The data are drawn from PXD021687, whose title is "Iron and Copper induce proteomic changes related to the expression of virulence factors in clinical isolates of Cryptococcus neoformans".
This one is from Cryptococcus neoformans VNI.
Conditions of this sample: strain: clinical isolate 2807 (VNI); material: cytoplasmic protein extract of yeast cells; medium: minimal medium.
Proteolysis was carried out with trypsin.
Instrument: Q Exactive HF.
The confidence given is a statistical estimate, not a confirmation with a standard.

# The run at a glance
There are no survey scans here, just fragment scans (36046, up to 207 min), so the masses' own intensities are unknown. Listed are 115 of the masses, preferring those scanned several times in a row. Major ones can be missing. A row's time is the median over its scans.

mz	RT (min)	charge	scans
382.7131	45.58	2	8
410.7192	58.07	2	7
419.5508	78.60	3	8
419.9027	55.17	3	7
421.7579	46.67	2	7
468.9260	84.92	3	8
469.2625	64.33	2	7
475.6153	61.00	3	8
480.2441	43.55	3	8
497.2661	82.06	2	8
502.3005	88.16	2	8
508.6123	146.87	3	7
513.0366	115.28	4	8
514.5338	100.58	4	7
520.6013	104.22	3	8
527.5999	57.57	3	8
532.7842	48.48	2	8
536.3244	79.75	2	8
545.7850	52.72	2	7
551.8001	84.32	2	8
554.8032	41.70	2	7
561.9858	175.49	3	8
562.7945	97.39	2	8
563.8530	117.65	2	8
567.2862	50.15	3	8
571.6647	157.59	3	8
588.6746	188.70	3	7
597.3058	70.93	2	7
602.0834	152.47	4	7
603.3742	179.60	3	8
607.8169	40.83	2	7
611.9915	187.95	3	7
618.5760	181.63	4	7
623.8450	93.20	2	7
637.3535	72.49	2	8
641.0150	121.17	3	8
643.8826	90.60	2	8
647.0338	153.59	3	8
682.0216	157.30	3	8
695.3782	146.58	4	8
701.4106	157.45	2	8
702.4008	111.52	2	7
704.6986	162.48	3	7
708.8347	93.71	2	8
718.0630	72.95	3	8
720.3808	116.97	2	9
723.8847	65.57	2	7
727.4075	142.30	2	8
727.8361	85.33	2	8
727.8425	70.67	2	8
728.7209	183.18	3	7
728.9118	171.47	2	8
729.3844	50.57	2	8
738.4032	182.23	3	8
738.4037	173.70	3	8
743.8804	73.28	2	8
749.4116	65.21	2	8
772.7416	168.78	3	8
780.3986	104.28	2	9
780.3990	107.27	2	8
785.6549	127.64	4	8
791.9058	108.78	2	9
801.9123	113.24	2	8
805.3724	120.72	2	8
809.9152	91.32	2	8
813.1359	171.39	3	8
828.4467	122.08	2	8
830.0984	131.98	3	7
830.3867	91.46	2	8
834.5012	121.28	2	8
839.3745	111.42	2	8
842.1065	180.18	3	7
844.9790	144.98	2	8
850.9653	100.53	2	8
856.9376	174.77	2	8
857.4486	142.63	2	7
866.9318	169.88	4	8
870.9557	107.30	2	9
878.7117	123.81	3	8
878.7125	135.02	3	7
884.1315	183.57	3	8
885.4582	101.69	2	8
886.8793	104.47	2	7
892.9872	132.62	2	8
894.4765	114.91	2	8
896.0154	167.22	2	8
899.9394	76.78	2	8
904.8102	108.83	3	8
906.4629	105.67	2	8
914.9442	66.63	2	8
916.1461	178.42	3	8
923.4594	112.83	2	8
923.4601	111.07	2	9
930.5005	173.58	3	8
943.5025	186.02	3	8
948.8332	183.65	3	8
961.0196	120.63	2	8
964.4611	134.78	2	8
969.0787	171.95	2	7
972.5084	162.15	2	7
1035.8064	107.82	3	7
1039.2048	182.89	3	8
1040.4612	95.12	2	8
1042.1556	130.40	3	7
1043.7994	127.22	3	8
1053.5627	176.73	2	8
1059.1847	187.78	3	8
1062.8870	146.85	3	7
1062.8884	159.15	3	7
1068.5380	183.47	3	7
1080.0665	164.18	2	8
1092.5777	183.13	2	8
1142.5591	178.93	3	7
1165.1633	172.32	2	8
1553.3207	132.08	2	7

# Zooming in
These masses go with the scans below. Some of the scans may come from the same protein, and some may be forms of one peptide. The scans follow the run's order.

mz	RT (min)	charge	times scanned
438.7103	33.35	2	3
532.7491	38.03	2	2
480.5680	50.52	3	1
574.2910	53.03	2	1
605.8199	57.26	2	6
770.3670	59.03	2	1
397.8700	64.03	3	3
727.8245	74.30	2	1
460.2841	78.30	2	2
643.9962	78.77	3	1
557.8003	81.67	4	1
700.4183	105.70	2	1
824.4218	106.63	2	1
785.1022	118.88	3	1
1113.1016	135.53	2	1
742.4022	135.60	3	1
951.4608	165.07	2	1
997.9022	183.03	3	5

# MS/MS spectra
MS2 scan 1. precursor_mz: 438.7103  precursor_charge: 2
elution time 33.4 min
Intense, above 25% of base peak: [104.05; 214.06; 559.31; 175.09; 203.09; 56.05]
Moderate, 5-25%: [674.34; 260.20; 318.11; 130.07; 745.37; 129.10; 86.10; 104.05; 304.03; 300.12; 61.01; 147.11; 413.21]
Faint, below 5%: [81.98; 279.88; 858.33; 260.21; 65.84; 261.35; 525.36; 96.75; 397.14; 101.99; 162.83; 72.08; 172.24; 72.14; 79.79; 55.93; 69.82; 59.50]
Suggested sequence: MADPSDLK 99%
Peak assignments: {"y1": 147.11, "y2": 260.20, "y5": 559.31, "y6": 674.34, "y7": 745.37, "b2": 203.09, "b3": 318.11, "y1-H2O": 129.10, "a2": 175.09, "int DPS": 300.12, "int PSDL": 413.21, "immonium L/I": 86.10, "immonium M": 104.05}

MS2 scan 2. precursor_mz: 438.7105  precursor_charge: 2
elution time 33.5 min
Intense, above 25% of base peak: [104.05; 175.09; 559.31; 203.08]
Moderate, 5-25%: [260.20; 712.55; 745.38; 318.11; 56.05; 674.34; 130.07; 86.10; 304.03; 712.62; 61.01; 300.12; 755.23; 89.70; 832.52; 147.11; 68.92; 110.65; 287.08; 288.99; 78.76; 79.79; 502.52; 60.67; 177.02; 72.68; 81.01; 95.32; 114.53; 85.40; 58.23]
Same precursor as scan 1 and at about the same time. The peaks in common include that scan's b2, b3, y1, y2, y5, y6 and y7.
Suggested sequence: MADPSDLK 99%
Peak assignments: {"y1": 147.11, "y2": 260.20, "y5": 559.31, "y6": 674.34, "y7": 745.38, "b2": 203.08, "b3": 318.11, "a2": 175.09, "int DPS": 300.12, "immonium L/I": 86.10, "immonium M": 104.05}

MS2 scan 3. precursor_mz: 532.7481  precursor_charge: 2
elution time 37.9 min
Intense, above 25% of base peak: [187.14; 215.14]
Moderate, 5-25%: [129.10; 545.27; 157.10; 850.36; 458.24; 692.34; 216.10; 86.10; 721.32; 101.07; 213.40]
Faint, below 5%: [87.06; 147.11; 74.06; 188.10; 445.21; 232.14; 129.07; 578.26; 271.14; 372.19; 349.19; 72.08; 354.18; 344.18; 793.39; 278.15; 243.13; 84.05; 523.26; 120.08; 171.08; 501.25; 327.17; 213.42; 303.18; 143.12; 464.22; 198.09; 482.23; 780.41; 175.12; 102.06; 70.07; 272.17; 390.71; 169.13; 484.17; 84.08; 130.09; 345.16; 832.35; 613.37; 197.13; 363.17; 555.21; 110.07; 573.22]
Suggested sequence: no reliable match

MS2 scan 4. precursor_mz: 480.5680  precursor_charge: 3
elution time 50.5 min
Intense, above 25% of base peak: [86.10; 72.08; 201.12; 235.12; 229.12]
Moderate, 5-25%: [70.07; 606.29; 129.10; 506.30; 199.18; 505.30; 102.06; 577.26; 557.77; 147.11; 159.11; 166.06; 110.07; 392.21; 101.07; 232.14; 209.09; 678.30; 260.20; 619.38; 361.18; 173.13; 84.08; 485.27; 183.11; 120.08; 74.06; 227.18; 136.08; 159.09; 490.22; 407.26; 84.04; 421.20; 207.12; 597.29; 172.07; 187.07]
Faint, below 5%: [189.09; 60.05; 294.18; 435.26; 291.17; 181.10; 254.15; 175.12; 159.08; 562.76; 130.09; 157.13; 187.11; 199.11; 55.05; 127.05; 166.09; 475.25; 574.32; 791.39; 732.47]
Suggested sequence: VEPHWLTSEEGR 99%
Peak assignments: {"y1": 175.12, "y2": 232.14, "y3": 361.18, "y3++": 181.10, "y4": 490.22, "y5": 577.26, "y6": 678.30, "y7": 791.39, "y9++": 557.77, "y10++": 606.29, "b2": 229.12, "y10-H2O++": 597.29, "a2": 201.12, "int EG-CO": 159.08, "int EG": 187.07, "int TS": 189.09, "int PH-CO": 207.12, "int PH": 235.12, "int PHW": 421.20, "immonium S": 60.05, "immonium P": 70.07, "immonium V": 72.08, "immonium T": 74.06, "immonium E-H2O": 84.04, "immonium L/I": 86.10, "immonium E": 102.06, "immonium H": 110.07, "immonium W": 159.09}

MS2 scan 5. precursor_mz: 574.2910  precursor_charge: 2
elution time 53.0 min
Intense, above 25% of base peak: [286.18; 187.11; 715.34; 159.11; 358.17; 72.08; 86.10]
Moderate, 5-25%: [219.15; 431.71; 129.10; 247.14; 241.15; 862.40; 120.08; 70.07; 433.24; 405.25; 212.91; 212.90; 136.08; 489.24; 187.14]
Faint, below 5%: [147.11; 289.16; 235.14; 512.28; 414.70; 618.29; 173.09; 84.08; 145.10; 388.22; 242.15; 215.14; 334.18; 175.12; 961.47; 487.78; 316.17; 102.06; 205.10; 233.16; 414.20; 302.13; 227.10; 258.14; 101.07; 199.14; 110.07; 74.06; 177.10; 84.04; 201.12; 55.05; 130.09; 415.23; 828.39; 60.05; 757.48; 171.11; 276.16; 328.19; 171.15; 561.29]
Suggested sequence: SVVFPEAENR 99%
Peak assignments: {"y1": 175.12, "y2": 289.16, "y4": 489.24, "y5": 618.29, "y6": 715.34, "y6++": 358.17, "y7": 862.40, "y7++": 431.71, "y8": 961.47, "b2": 187.11, "b3": 286.18, "b4": 433.24, "b4-H2O": 415.23, "b5-H2O": 512.28, "a1": 60.05, "a2": 159.11, "a4": 405.25, "int VV-CO": 171.15, "int VV": 199.14, "int VF-CO": 219.15, "int PE": 227.10, "int VF": 247.14, "immonium P": 70.07, "immonium V": 72.08, "immonium E-H2O": 84.04, "immonium E": 102.06, "immonium F": 120.08}

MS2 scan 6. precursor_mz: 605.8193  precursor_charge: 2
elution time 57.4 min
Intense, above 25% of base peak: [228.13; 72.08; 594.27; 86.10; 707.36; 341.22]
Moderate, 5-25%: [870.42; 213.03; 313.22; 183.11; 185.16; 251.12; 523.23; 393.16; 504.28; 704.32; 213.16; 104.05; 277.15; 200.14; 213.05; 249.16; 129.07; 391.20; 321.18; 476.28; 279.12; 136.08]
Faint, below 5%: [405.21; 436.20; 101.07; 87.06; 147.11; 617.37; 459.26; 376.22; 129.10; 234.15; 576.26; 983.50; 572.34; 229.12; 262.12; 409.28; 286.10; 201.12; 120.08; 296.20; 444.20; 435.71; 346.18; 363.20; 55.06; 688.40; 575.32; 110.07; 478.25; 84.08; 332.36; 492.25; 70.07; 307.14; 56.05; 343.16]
Suggested sequence: GAVIYLASDSSK 99%
Peak assignments: {"y1": 147.11, "y2": 234.15, "y3": 321.18, "y4": 436.20, "y5": 523.23, "y6": 594.27, "y7": 707.36, "y8": 870.42, "y8++": 435.71, "y9": 983.50, "y9++": 492.25, "b2": 129.07, "b3": 228.13, "b4": 341.22, "b5": 504.28, "b6": 617.37, "b7": 688.40, "y1-H2O": 129.10, "y6-H2O": 576.26, "a2": 101.07, "a3": 200.14, "a4": 313.22, "a5": 476.28, "int VI-CO": 185.16, "int VI": 213.16, "int IY-CO": 249.16, "int IY": 277.15, "int VIY": 376.22, "immonium V": 72.08, "immonium K-NH3": 84.08, "immonium L/I": 86.10, "immonium Y": 136.08}

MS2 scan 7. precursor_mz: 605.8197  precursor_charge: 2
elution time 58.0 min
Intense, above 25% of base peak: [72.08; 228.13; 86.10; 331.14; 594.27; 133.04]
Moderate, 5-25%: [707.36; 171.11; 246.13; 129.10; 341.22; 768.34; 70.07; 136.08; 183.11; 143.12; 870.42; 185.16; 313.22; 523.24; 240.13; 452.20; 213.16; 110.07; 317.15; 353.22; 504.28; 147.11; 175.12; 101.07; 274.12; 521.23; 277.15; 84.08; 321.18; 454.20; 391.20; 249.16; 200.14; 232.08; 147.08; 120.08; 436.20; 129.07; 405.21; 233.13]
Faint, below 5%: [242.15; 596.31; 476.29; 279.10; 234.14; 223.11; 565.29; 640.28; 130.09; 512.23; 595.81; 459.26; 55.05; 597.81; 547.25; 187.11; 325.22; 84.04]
The same precursor as scan 6. The peaks in common include that scan's y1, y2, y3, y4, y5, y6, y7 and y8.
Suggested sequence: GAVIYLASDSSK 99%
Peak assignments: {"y1": 147.11, "y2": 234.14, "y3": 321.18, "y4": 436.20, "y5": 523.24, "y6": 594.27, "y7": 707.36, "y8": 870.42, "b2": 129.07, "b3": 228.13, "b4": 341.22, "b5": 504.28, "y1-H2O": 129.10, "y1-NH3": 130.09, "a2": 101.07, "a3": 200.14, "a4": 313.22, "a5": 476.29, "int AV-CO": 143.12, "int AV": 171.11, "int VI-CO": 185.16, "int VI": 213.16, "int IY-CO": 249.16, "int IY": 277.15, "immonium V": 72.08, "immonium K-NH3": 84.08, "immonium L/I": 86.10, "immonium Y": 136.08}

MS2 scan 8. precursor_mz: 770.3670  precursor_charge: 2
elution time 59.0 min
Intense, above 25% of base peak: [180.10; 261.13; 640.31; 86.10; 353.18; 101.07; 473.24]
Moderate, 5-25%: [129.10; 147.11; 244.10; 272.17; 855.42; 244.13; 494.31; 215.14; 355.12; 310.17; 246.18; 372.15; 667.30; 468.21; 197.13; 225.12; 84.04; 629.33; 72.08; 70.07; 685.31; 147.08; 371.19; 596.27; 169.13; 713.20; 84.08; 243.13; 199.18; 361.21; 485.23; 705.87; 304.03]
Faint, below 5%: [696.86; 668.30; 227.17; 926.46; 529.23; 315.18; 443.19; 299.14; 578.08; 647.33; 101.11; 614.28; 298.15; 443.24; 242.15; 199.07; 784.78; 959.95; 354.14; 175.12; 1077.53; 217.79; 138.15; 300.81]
Suggested sequence: ELQDQAPEGVYYK 99%
Peak assignments: {"y1": 147.11, "y2": 310.17, "y3": 473.24, "y5": 629.33, "y7": 855.42, "y8": 926.46, "b2": 243.13, "b3": 371.19, "b5": 614.28, "b6": 685.31, "y1-H2O": 129.10, "y11-H2O++": 640.31, "b2-H2O": 225.12, "b3-H2O": 353.18, "b4-H2O": 468.21, "b5-H2O": 596.27, "b6-H2O": 667.30, "a2": 215.14, "int QDQ": 372.15, "int QDQA": 443.19, "int LQDQ": 485.23, "immonium P": 70.07, "immonium V": 72.08, "immonium E-H2O": 84.04, "immonium K-NH3": 84.08, "immonium L/I": 86.10, "immonium Q": 101.07, "immonium K": 101.11}

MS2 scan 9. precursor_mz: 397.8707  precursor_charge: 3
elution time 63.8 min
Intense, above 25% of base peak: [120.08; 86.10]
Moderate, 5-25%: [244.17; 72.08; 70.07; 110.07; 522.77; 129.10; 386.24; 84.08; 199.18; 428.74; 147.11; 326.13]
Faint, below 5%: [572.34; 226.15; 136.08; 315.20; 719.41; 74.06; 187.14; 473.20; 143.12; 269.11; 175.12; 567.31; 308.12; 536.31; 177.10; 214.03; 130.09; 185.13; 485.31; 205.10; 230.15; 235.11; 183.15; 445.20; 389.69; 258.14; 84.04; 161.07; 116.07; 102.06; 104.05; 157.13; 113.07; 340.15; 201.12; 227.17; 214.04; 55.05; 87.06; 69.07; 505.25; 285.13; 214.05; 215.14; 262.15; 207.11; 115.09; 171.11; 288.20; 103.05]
Suggested sequence: FGMHFSVAAPK 99%
Peak assignments: {"y1": 147.11, "y1++": 74.06, "y2": 244.17, "y3": 315.20, "y4": 386.24, "y5": 485.31, "y6": 572.34, "y7": 719.41, "y8++": 428.74, "y10++": 522.77, "b2": 205.10, "b4": 473.20, "y1-H2O": 129.10, "y1-NH3": 130.09, "y2-H2O": 226.15, "a2": 177.10, "a4": 445.20, "int VA-CO": 143.12, "int VA": 171.11, "int FS-CO": 207.11, "int FS": 235.11, "int SVA": 258.14, "int MH": 269.11, "int HF": 285.13, "int GMH": 326.13, "immonium P": 70.07, "immonium V": 72.08, "immonium K-NH3": 84.08, "immonium M": 104.05, "immonium H": 110.07, "immonium F": 120.08}

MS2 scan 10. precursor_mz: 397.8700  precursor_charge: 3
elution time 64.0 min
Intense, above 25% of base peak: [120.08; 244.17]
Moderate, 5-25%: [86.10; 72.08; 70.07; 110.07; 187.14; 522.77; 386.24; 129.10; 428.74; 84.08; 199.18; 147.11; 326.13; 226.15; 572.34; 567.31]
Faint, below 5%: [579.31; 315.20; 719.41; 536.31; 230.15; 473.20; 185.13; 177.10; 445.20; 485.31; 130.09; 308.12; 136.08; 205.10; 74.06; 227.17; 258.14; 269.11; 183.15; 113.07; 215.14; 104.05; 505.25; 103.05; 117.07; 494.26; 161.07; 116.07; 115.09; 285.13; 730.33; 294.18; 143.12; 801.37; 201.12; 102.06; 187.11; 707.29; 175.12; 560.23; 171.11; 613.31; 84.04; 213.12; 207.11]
The same precursor as scan 9 and at about the same time. Recurring here: scan 9's y2, y3, y4, y5, y6, y7, y8++ and y10++.
Suggested sequence: FGMHFSVAAPK 99%
Peak assignments: {"y1": 147.11, "y1++": 74.06, "y2": 244.17, "y3": 315.20, "y4": 386.24, "y5": 485.31, "y6": 572.34, "y7": 719.41, "y8++": 428.74, "y9++": 494.26, "y10++": 522.77, "b2": 205.10, "b4": 473.20, "b6": 707.29, "y1-H2O": 129.10, "y1-NH3": 130.09, "y2-H2O": 226.15, "a2": 177.10, "a4": 445.20, "int VA-CO": 143.12, "int VA": 171.11, "int SV": 187.11, "int SVA": 258.14, "int MH": 269.11, "int HF": 285.13, "int GMH": 326.13, "immonium P": 70.07, "immonium V": 72.08, "immonium K-NH3": 84.08, "immonium M": 104.05, "immonium H": 110.07, "immonium F": 120.08}

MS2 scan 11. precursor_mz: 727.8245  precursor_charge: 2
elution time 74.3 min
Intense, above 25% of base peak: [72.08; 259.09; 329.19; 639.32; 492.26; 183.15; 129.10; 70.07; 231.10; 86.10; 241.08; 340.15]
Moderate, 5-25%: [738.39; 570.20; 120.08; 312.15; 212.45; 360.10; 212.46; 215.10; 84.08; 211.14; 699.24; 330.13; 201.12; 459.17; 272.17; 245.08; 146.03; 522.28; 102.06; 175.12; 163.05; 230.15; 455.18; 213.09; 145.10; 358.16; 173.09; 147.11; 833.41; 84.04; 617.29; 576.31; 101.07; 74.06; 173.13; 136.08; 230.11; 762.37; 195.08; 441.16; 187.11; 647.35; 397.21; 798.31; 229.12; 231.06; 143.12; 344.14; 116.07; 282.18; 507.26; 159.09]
Suggested sequence: EEVDDEVFYGPR 99%
Peak assignments: {"y1": 175.12, "y2": 272.17, "y3": 329.19, "y4": 492.26, "y5": 639.32, "y6": 738.39, "b2": 259.09, "b3": 358.16, "b2-H2O": 241.08, "b3-H2O": 340.15, "b4-H2O": 455.18, "b5-H2O": 570.20, "b6-H2O": 699.24, "b7-H2O": 798.31, "a1": 102.06, "a2": 231.10, "int VD-CO": 187.11, "int EV-CO": 201.12, "int VD": 215.10, "int EV": 229.12, "int DD": 231.06, "int DE": 245.08, "int VDD": 330.13, "int EVD": 344.14, "int DDE": 360.10, "int EVDD": 459.17, "immonium P": 70.07, "immonium V": 72.08, "immonium E-H2O": 84.04, "immonium F": 120.08, "immonium Y": 136.08}

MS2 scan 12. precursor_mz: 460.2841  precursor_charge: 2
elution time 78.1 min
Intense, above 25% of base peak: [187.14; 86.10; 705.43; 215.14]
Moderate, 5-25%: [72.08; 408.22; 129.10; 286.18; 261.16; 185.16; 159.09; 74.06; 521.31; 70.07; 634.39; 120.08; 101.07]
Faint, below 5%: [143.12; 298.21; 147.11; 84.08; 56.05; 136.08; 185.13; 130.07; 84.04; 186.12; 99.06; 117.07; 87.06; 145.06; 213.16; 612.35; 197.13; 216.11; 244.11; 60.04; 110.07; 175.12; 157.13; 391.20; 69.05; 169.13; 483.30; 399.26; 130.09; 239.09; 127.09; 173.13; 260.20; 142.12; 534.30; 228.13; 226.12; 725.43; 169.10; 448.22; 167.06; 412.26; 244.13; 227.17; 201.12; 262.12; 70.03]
Suggested sequence: TIALIFNK 99%
Peak assignments: {"y1": 147.11, "y2": 261.16, "y3": 408.22, "y4": 521.31, "y5": 634.39, "y6": 705.43, "b2": 215.14, "b3": 286.18, "b4": 399.26, "y1-H2O": 129.10, "y1-NH3": 130.09, "y2-NH3": 244.13, "y3-NH3": 391.20, "b2-H2O": 197.13, "a1": 74.06, "a2": 187.14, "int IA-CO": 157.13, "int IA": 185.13, "int LI": 227.17, "int FN": 262.12, "int IAL": 298.21, "immonium K-NH3": 84.08, "immonium L/I": 86.10, "immonium N": 87.06, "immonium F": 120.08}

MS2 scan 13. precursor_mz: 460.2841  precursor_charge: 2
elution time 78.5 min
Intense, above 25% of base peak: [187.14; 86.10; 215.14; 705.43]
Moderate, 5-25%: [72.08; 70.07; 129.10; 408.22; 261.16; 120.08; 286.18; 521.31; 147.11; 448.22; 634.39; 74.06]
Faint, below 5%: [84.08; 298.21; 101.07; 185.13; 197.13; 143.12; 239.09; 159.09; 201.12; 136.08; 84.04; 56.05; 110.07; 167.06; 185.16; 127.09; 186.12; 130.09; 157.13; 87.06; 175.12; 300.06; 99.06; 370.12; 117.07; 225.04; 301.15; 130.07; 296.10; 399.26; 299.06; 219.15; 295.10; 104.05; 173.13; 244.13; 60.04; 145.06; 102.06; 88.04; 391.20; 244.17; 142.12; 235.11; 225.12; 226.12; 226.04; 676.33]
Same precursor as scan 12 and at about the same time. Recurring here: scan 12's b3, b4, y1, y2, y3, y4, y5 and y6.
Suggested sequence: TIALIFNK 99%
Peak assignments: {"y1": 147.11, "y2": 261.16, "y3": 408.22, "y4": 521.31, "y5": 634.39, "y6": 705.43, "b2": 215.14, "b3": 286.18, "b4": 399.26, "y1-H2O": 129.10, "y1-NH3": 130.09, "y2-NH3": 244.13, "y3-NH3": 391.20, "b2-H2O": 197.13, "a1": 74.06, "a2": 187.14, "int IA-CO": 157.13, "int IA": 185.13, "int IAL": 298.21, "immonium K-NH3": 84.08, "immonium L/I": 86.10, "immonium N": 87.06, "immonium F": 120.08}

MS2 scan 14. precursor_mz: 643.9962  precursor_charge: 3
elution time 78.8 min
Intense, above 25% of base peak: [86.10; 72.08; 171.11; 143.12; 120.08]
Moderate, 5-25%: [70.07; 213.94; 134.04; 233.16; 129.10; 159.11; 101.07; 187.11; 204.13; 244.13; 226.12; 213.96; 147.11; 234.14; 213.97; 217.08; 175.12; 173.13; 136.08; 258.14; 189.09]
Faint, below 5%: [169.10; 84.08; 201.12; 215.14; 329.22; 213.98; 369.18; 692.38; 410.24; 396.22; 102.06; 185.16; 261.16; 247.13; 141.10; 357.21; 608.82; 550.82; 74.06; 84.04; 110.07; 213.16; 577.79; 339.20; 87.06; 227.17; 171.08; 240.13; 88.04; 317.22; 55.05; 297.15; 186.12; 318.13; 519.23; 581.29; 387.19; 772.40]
Suggested sequence: VASETSVEALGGHPMFLGK 90%
Peak assignments: {"y1": 147.11, "y1++": 74.06, "y2": 204.13, "y3": 317.22, "y3++": 159.11, "y6": 692.38, "y15++": 772.40, "b2": 171.11, "b3": 258.14, "b4": 387.19, "y1-H2O": 129.10, "y2-H2O": 186.12, "y2-NH3": 187.11, "b3-H2O": 240.13, "b4-H2O": 369.18, "a2": 143.12, "int TS-H2O": 171.08, "int TS": 189.09, "int SE": 217.08, "int FL-CO": 233.16, "int FL": 261.16, "int SET": 318.13, "immonium P": 70.07, "immonium V": 72.08, "immonium E-H2O": 84.04, "immonium K-NH3": 84.08, "immonium L/I": 86.10, "immonium E": 102.06, "immonium H": 110.07, "immonium F": 120.08}

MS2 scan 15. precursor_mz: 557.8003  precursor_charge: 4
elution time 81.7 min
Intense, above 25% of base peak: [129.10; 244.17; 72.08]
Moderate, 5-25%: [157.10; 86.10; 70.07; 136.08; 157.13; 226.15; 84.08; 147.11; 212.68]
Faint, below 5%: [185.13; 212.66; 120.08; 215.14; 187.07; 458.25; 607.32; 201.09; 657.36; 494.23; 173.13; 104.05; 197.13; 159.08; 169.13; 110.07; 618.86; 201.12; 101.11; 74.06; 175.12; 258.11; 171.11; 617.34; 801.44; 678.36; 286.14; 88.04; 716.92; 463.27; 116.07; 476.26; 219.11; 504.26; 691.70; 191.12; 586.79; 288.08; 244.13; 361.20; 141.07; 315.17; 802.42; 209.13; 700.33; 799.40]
Suggested sequence: unidentified

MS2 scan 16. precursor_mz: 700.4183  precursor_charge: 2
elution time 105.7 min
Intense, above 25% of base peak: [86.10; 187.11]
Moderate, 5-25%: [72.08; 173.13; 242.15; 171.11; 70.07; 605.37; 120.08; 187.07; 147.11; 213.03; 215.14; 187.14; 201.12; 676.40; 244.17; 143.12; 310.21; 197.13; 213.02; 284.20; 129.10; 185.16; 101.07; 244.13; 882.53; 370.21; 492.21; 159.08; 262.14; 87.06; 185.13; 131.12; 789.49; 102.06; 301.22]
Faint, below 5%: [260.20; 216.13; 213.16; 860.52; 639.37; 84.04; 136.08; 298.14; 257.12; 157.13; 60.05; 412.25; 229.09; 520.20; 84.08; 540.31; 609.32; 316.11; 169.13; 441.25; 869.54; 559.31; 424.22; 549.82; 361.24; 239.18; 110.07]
Suggested sequence: AVLQQALAPFTLK 99%
Peak assignments: {"y1": 147.11, "y2": 260.20, "y3": 361.24, "y5": 605.37, "y6": 676.40, "y7": 789.49, "y8": 860.52, "b2": 171.11, "b3": 284.20, "b4": 412.25, "b5": 540.31, "y1-H2O": 129.10, "y10-H2O++": 549.82, "a2": 143.12, "int AL-CO": 157.13, "int AL": 185.13, "int VL-CO": 185.16, "int TL-CO": 187.14, "int TL-H2O": 197.13, "int VL": 213.16, "int TL": 215.14, "int LQ": 242.15, "int QQ": 257.12, "int LQQ": 370.21, "int LQQA": 441.25, "immonium P": 70.07, "immonium V": 72.08, "immonium Q-NH3": 84.04, "immonium K-NH3": 84.08, "immonium L/I": 86.10, "immonium Q": 101.07, "immonium F": 120.08}

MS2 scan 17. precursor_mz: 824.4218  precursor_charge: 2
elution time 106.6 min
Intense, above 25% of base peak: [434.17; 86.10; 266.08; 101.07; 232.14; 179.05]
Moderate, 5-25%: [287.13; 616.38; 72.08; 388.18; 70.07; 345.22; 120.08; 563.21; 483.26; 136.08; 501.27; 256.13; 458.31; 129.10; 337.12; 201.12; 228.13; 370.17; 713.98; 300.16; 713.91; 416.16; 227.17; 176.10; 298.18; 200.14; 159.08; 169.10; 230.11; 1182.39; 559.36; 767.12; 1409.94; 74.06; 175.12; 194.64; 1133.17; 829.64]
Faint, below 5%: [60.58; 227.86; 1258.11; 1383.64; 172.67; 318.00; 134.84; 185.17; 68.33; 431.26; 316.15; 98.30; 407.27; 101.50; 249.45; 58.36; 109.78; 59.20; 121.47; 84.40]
Suggested sequence: TGQTLEESWGTLLGR 99%
Peak assignments: {"y1": 175.12, "y2": 232.14, "y3": 345.22, "y4": 458.31, "y5": 559.36, "y6": 616.38, "b2": 159.08, "b3": 287.13, "b4": 388.18, "b5": 501.27, "b4-H2O": 370.17, "b5-H2O": 483.26, "a1": 74.06, "immonium L/I": 86.10, "immonium Q": 101.07}

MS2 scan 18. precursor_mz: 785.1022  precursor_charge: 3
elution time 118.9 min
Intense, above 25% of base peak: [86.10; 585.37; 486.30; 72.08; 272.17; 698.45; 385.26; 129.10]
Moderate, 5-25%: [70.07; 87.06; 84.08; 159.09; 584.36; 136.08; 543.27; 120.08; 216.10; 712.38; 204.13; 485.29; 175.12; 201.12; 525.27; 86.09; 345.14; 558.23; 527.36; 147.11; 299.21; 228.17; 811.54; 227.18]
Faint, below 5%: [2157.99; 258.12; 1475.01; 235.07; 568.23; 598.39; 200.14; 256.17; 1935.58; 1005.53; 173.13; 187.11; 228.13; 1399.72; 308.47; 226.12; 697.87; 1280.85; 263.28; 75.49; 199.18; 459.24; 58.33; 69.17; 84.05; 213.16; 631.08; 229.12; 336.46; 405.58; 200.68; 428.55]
Suggested sequence: KVAWVGDTNNITNELLVTLPR 99%
Peak assignments: {"y1": 175.12, "y2": 272.17, "y3": 385.26, "y4": 486.30, "y5": 585.37, "y6": 698.45, "y7": 811.54, "b2": 228.17, "b3": 299.21, "b4": 485.29, "b5": 584.36, "b10++": 543.27, "int VT-CO": 173.13, "int LL-CO": 199.18, "int NI-CO": 200.14, "int VT": 201.12, "int LV": 213.16, "int TN": 216.10, "int LL": 227.18, "int NI": 228.13, "int AW": 258.12, "int TNE": 345.14, "immonium P": 70.07, "immonium V": 72.08, "immonium E-H2O": 84.05, "immonium K-NH3": 84.08, "immonium L/I": 86.10, "immonium N": 87.06, "immonium W": 159.09}

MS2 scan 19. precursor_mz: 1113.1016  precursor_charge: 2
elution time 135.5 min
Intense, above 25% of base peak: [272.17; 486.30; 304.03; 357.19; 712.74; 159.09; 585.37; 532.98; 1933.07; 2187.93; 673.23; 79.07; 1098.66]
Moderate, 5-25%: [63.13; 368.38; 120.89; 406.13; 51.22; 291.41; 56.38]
Relative to scan 18, the neutral mass is about 128.10 Da lighter. The peaks in common include that scan's y2, y4 and y5. Moved by the same mass: scan 18's b4 to 357.19 (b3 here).
Suggested sequence: VAWVGDTNNITNELLVTLPR 60%
Peak assignments: {"y2": 272.17, "y4": 486.30, "y5": 585.37, "b3": 357.19, "immonium W": 159.09}

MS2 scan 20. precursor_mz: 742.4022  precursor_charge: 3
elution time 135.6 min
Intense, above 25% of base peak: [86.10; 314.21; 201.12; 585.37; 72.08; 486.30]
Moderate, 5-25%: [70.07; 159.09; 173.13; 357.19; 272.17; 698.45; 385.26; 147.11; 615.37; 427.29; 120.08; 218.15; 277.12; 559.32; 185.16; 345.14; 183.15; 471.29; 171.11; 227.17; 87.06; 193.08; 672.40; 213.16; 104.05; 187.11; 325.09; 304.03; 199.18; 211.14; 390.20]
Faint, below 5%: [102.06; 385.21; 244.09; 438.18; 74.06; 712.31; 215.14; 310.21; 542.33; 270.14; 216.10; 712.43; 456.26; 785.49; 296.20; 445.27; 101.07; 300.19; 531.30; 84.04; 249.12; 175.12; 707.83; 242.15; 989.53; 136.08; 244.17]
Against scan 18, the neutral mass is about 128.10 Da lighter. The peaks in common include scan 18's y1, y2, y3, y4, y5 and y6. Shifted by that mass: scan 18's b3 to 171.11 (b2 here), b4 to 357.19 (b3 here), b5 to 456.26 (b4 here).
Suggested sequence: VAWVGDTNNITNELLVTLPR 90%
Peak assignments: {"y1": 175.12, "y2": 272.17, "y3": 385.26, "y4": 486.30, "y5": 585.37, "y6": 698.45, "b2": 171.11, "b3": 357.19, "b4": 456.26, "int VT-CO": 173.13, "int LP-CO": 183.15, "int LV-CO": 185.16, "int LL-CO": 199.18, "int VT": 201.12, "int LP": 211.14, "int LV": 213.16, "int IT": 215.14, "int TN": 216.10, "int LL": 227.17, "int NE": 244.09, "int LVT-H2O": 296.20, "int LVT": 314.21, "int TNE": 345.14, "int LLVT": 427.29, "immonium P": 70.07, "immonium V": 72.08, "immonium T": 74.06, "immonium E-H2O": 84.04, "immonium L/I": 86.10, "immonium N": 87.06, "immonium E": 102.06, "immonium W": 159.09}

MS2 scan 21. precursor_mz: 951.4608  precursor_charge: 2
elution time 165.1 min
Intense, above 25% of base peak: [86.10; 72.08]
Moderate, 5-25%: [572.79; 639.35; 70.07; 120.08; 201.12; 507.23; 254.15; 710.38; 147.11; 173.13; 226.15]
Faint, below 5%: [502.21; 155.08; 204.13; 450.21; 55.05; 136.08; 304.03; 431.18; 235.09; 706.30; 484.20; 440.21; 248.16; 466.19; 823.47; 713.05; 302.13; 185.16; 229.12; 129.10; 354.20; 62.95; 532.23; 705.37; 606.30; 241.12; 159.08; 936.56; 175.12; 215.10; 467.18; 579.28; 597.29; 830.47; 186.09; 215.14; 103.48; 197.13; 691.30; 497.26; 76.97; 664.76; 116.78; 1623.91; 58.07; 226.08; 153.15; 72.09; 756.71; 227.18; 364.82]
Suggested sequence: no confident match
Seems to contain ions of: SLDDASDFTESVDLLVPGVGEVVGGSMR (3+, m/z 951.13): y1 175.12, b2 201.12, b4 431.18, y4 450.21, b5 502.21, y5 507.23, y6 606.30, y7 705.37

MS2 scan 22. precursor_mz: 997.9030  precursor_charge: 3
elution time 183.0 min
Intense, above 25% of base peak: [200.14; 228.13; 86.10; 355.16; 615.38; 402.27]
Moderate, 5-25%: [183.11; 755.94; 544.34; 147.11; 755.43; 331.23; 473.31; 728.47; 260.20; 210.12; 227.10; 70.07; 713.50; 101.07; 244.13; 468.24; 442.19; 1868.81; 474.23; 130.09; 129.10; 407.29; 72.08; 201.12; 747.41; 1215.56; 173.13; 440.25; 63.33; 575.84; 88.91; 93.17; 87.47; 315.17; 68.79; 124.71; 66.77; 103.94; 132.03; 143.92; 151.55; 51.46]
Suggested sequence: QVPPPHLLTLADLSPEQISNLIAAAAALK 90%
Peak assignments: {"y1": 147.11, "y2": 260.20, "y3": 331.23, "y4": 402.27, "y5": 473.31, "y6": 544.34, "y7": 615.38, "y8": 728.47, "y15++": 755.43, "b2": 228.13, "y1-H2O": 129.10, "y1-NH3": 130.09, "b2-H2O": 210.12, "b11-NH3++": 575.84, "a1": 101.07, "a2": 200.14, "int LS-CO": 173.13, "int LS-H2O": 183.11, "int LS": 201.12, "int PE": 227.10, "int ISN": 315.17, "int PEQ": 355.16, "int SPEQ": 442.19, "int PEQI": 468.24, "immonium P": 70.07, "immonium V": 72.08, "immonium L/I": 86.10, "y15++ M+1": 755.94}

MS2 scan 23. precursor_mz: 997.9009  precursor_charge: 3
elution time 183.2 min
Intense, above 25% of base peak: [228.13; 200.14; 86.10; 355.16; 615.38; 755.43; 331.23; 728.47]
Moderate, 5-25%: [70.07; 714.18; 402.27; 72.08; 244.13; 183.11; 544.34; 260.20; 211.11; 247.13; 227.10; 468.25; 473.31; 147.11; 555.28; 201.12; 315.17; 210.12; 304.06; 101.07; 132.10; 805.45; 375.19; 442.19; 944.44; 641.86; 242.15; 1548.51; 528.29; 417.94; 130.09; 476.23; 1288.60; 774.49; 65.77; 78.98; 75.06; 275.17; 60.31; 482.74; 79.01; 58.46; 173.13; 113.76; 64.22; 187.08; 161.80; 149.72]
The same precursor as scan 22 and at about the same time. Recurring here: that scan's y2, y3, y4, y5, y6, y7, y8 and y15++.
Suggested sequence: QVPPPHLLTLADLSPEQISNLIAAAAALK 90%
Peak assignments: {"y1": 147.11, "y2": 260.20, "y3": 331.23, "y4": 402.27, "y5": 473.31, "y6": 544.34, "y7": 615.38, "y8": 728.47, "y15++": 755.43, "b2": 228.13, "b12++": 641.86, "y1-NH3": 130.09, "b2-H2O": 210.12, "b2-NH3": 211.11, "a1": 101.07, "a2": 200.14, "int LS-CO": 173.13, "int LS-H2O": 183.11, "int LS": 201.12, "int PE": 227.10, "int QI": 242.15, "int ISN": 315.17, "int PEQ": 355.16, "int SPEQ": 442.19, "int PEQI": 468.25, "int PEQIS": 555.28, "immonium P": 70.07, "immonium V": 72.08, "immonium L/I": 86.10}

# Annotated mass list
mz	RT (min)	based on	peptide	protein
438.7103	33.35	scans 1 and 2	MADPSDLK	D-arabinitol 2-dehydrogenase (J9VH84)
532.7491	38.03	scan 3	unlabelled	-
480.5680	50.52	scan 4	VEPHWLTSEEGR	TMEM205-like domain-containing protein (J9VWC4)
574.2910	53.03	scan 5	SVVFPEAENR	ornithine carbamoyltransferase (J9VKE2)
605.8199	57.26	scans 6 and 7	GAVIYLASDSSK	D-arabinitol 2-dehydrogenase (J9VH84)
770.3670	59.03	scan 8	ELQDQAPEGVYYK	Phosphoglycerate mutase (J9VTY0)
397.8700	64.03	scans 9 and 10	FGMHFSVAAPK	ornithine carbamoyltransferase (J9VKE2)
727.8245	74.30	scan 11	EEVDDEVFYGPR	ornithine carbamoyltransferase (J9VKE2)
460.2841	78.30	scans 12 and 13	TIALIFNK	ornithine carbamoyltransferase (J9VKE2)
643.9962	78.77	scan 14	VASETSVEALGGHPMFLGK	ornithine carbamoyltransferase (J9VKE2)
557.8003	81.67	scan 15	unlabelled	-
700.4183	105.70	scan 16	AVLQQALAPFTLK	TMEM205-like domain-containing protein (J9VWC4)
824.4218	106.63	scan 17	TGQTLEESWGTLLGR	Phosphoglycerate mutase (J9VTY0)
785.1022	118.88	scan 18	KVAWVGDTNNITNELLVTLPR	ornithine carbamoyltransferase (J9VKE2)
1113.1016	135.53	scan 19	VAWVGDTNNITNELLVTLPR (uncertain)	ornithine carbamoyltransferase (J9VKE2), if the peptide is right
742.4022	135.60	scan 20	VAWVGDTNNITNELLVTLPR	ornithine carbamoyltransferase (J9VKE2)
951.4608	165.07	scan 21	unlabelled	-
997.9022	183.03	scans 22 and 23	QVPPPHLLTLADLSPEQISNLIAAAAALK	ornithine carbamoyltransferase (J9VKE2)

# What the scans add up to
- Scans 1, 2, 6 and 7: 2 peptides of D-arabinitol 2-dehydrogenase (CNAG_02925, J9VH84). These scans cover residues 319-338 of its 354 residues.
- Scans 4 and 16: 2 peptides of TMEM205-like domain-containing protein (CNAG_05682, J9VWC4). These scans cover residues 2-14 and 86-97 of its 181 residues.
- Scans 5, 9, 10, 11, 12, 13, 14, 18, 20, 22 and 23: 8 peptides of ornithine carbamoyltransferase (CNAG_02812, J9VKE2). These scans cover residues 35-63, 82-89, 96-114, 220-251 and 340-361 of its 379 residues. Scan 19 may belong here too.
- Scans 8 and 17: 2 peptides of Phosphoglycerate mutase (CNAG_01518, J9VTY0). These scans cover residues 79-91 and 176-190 of its 311 residues.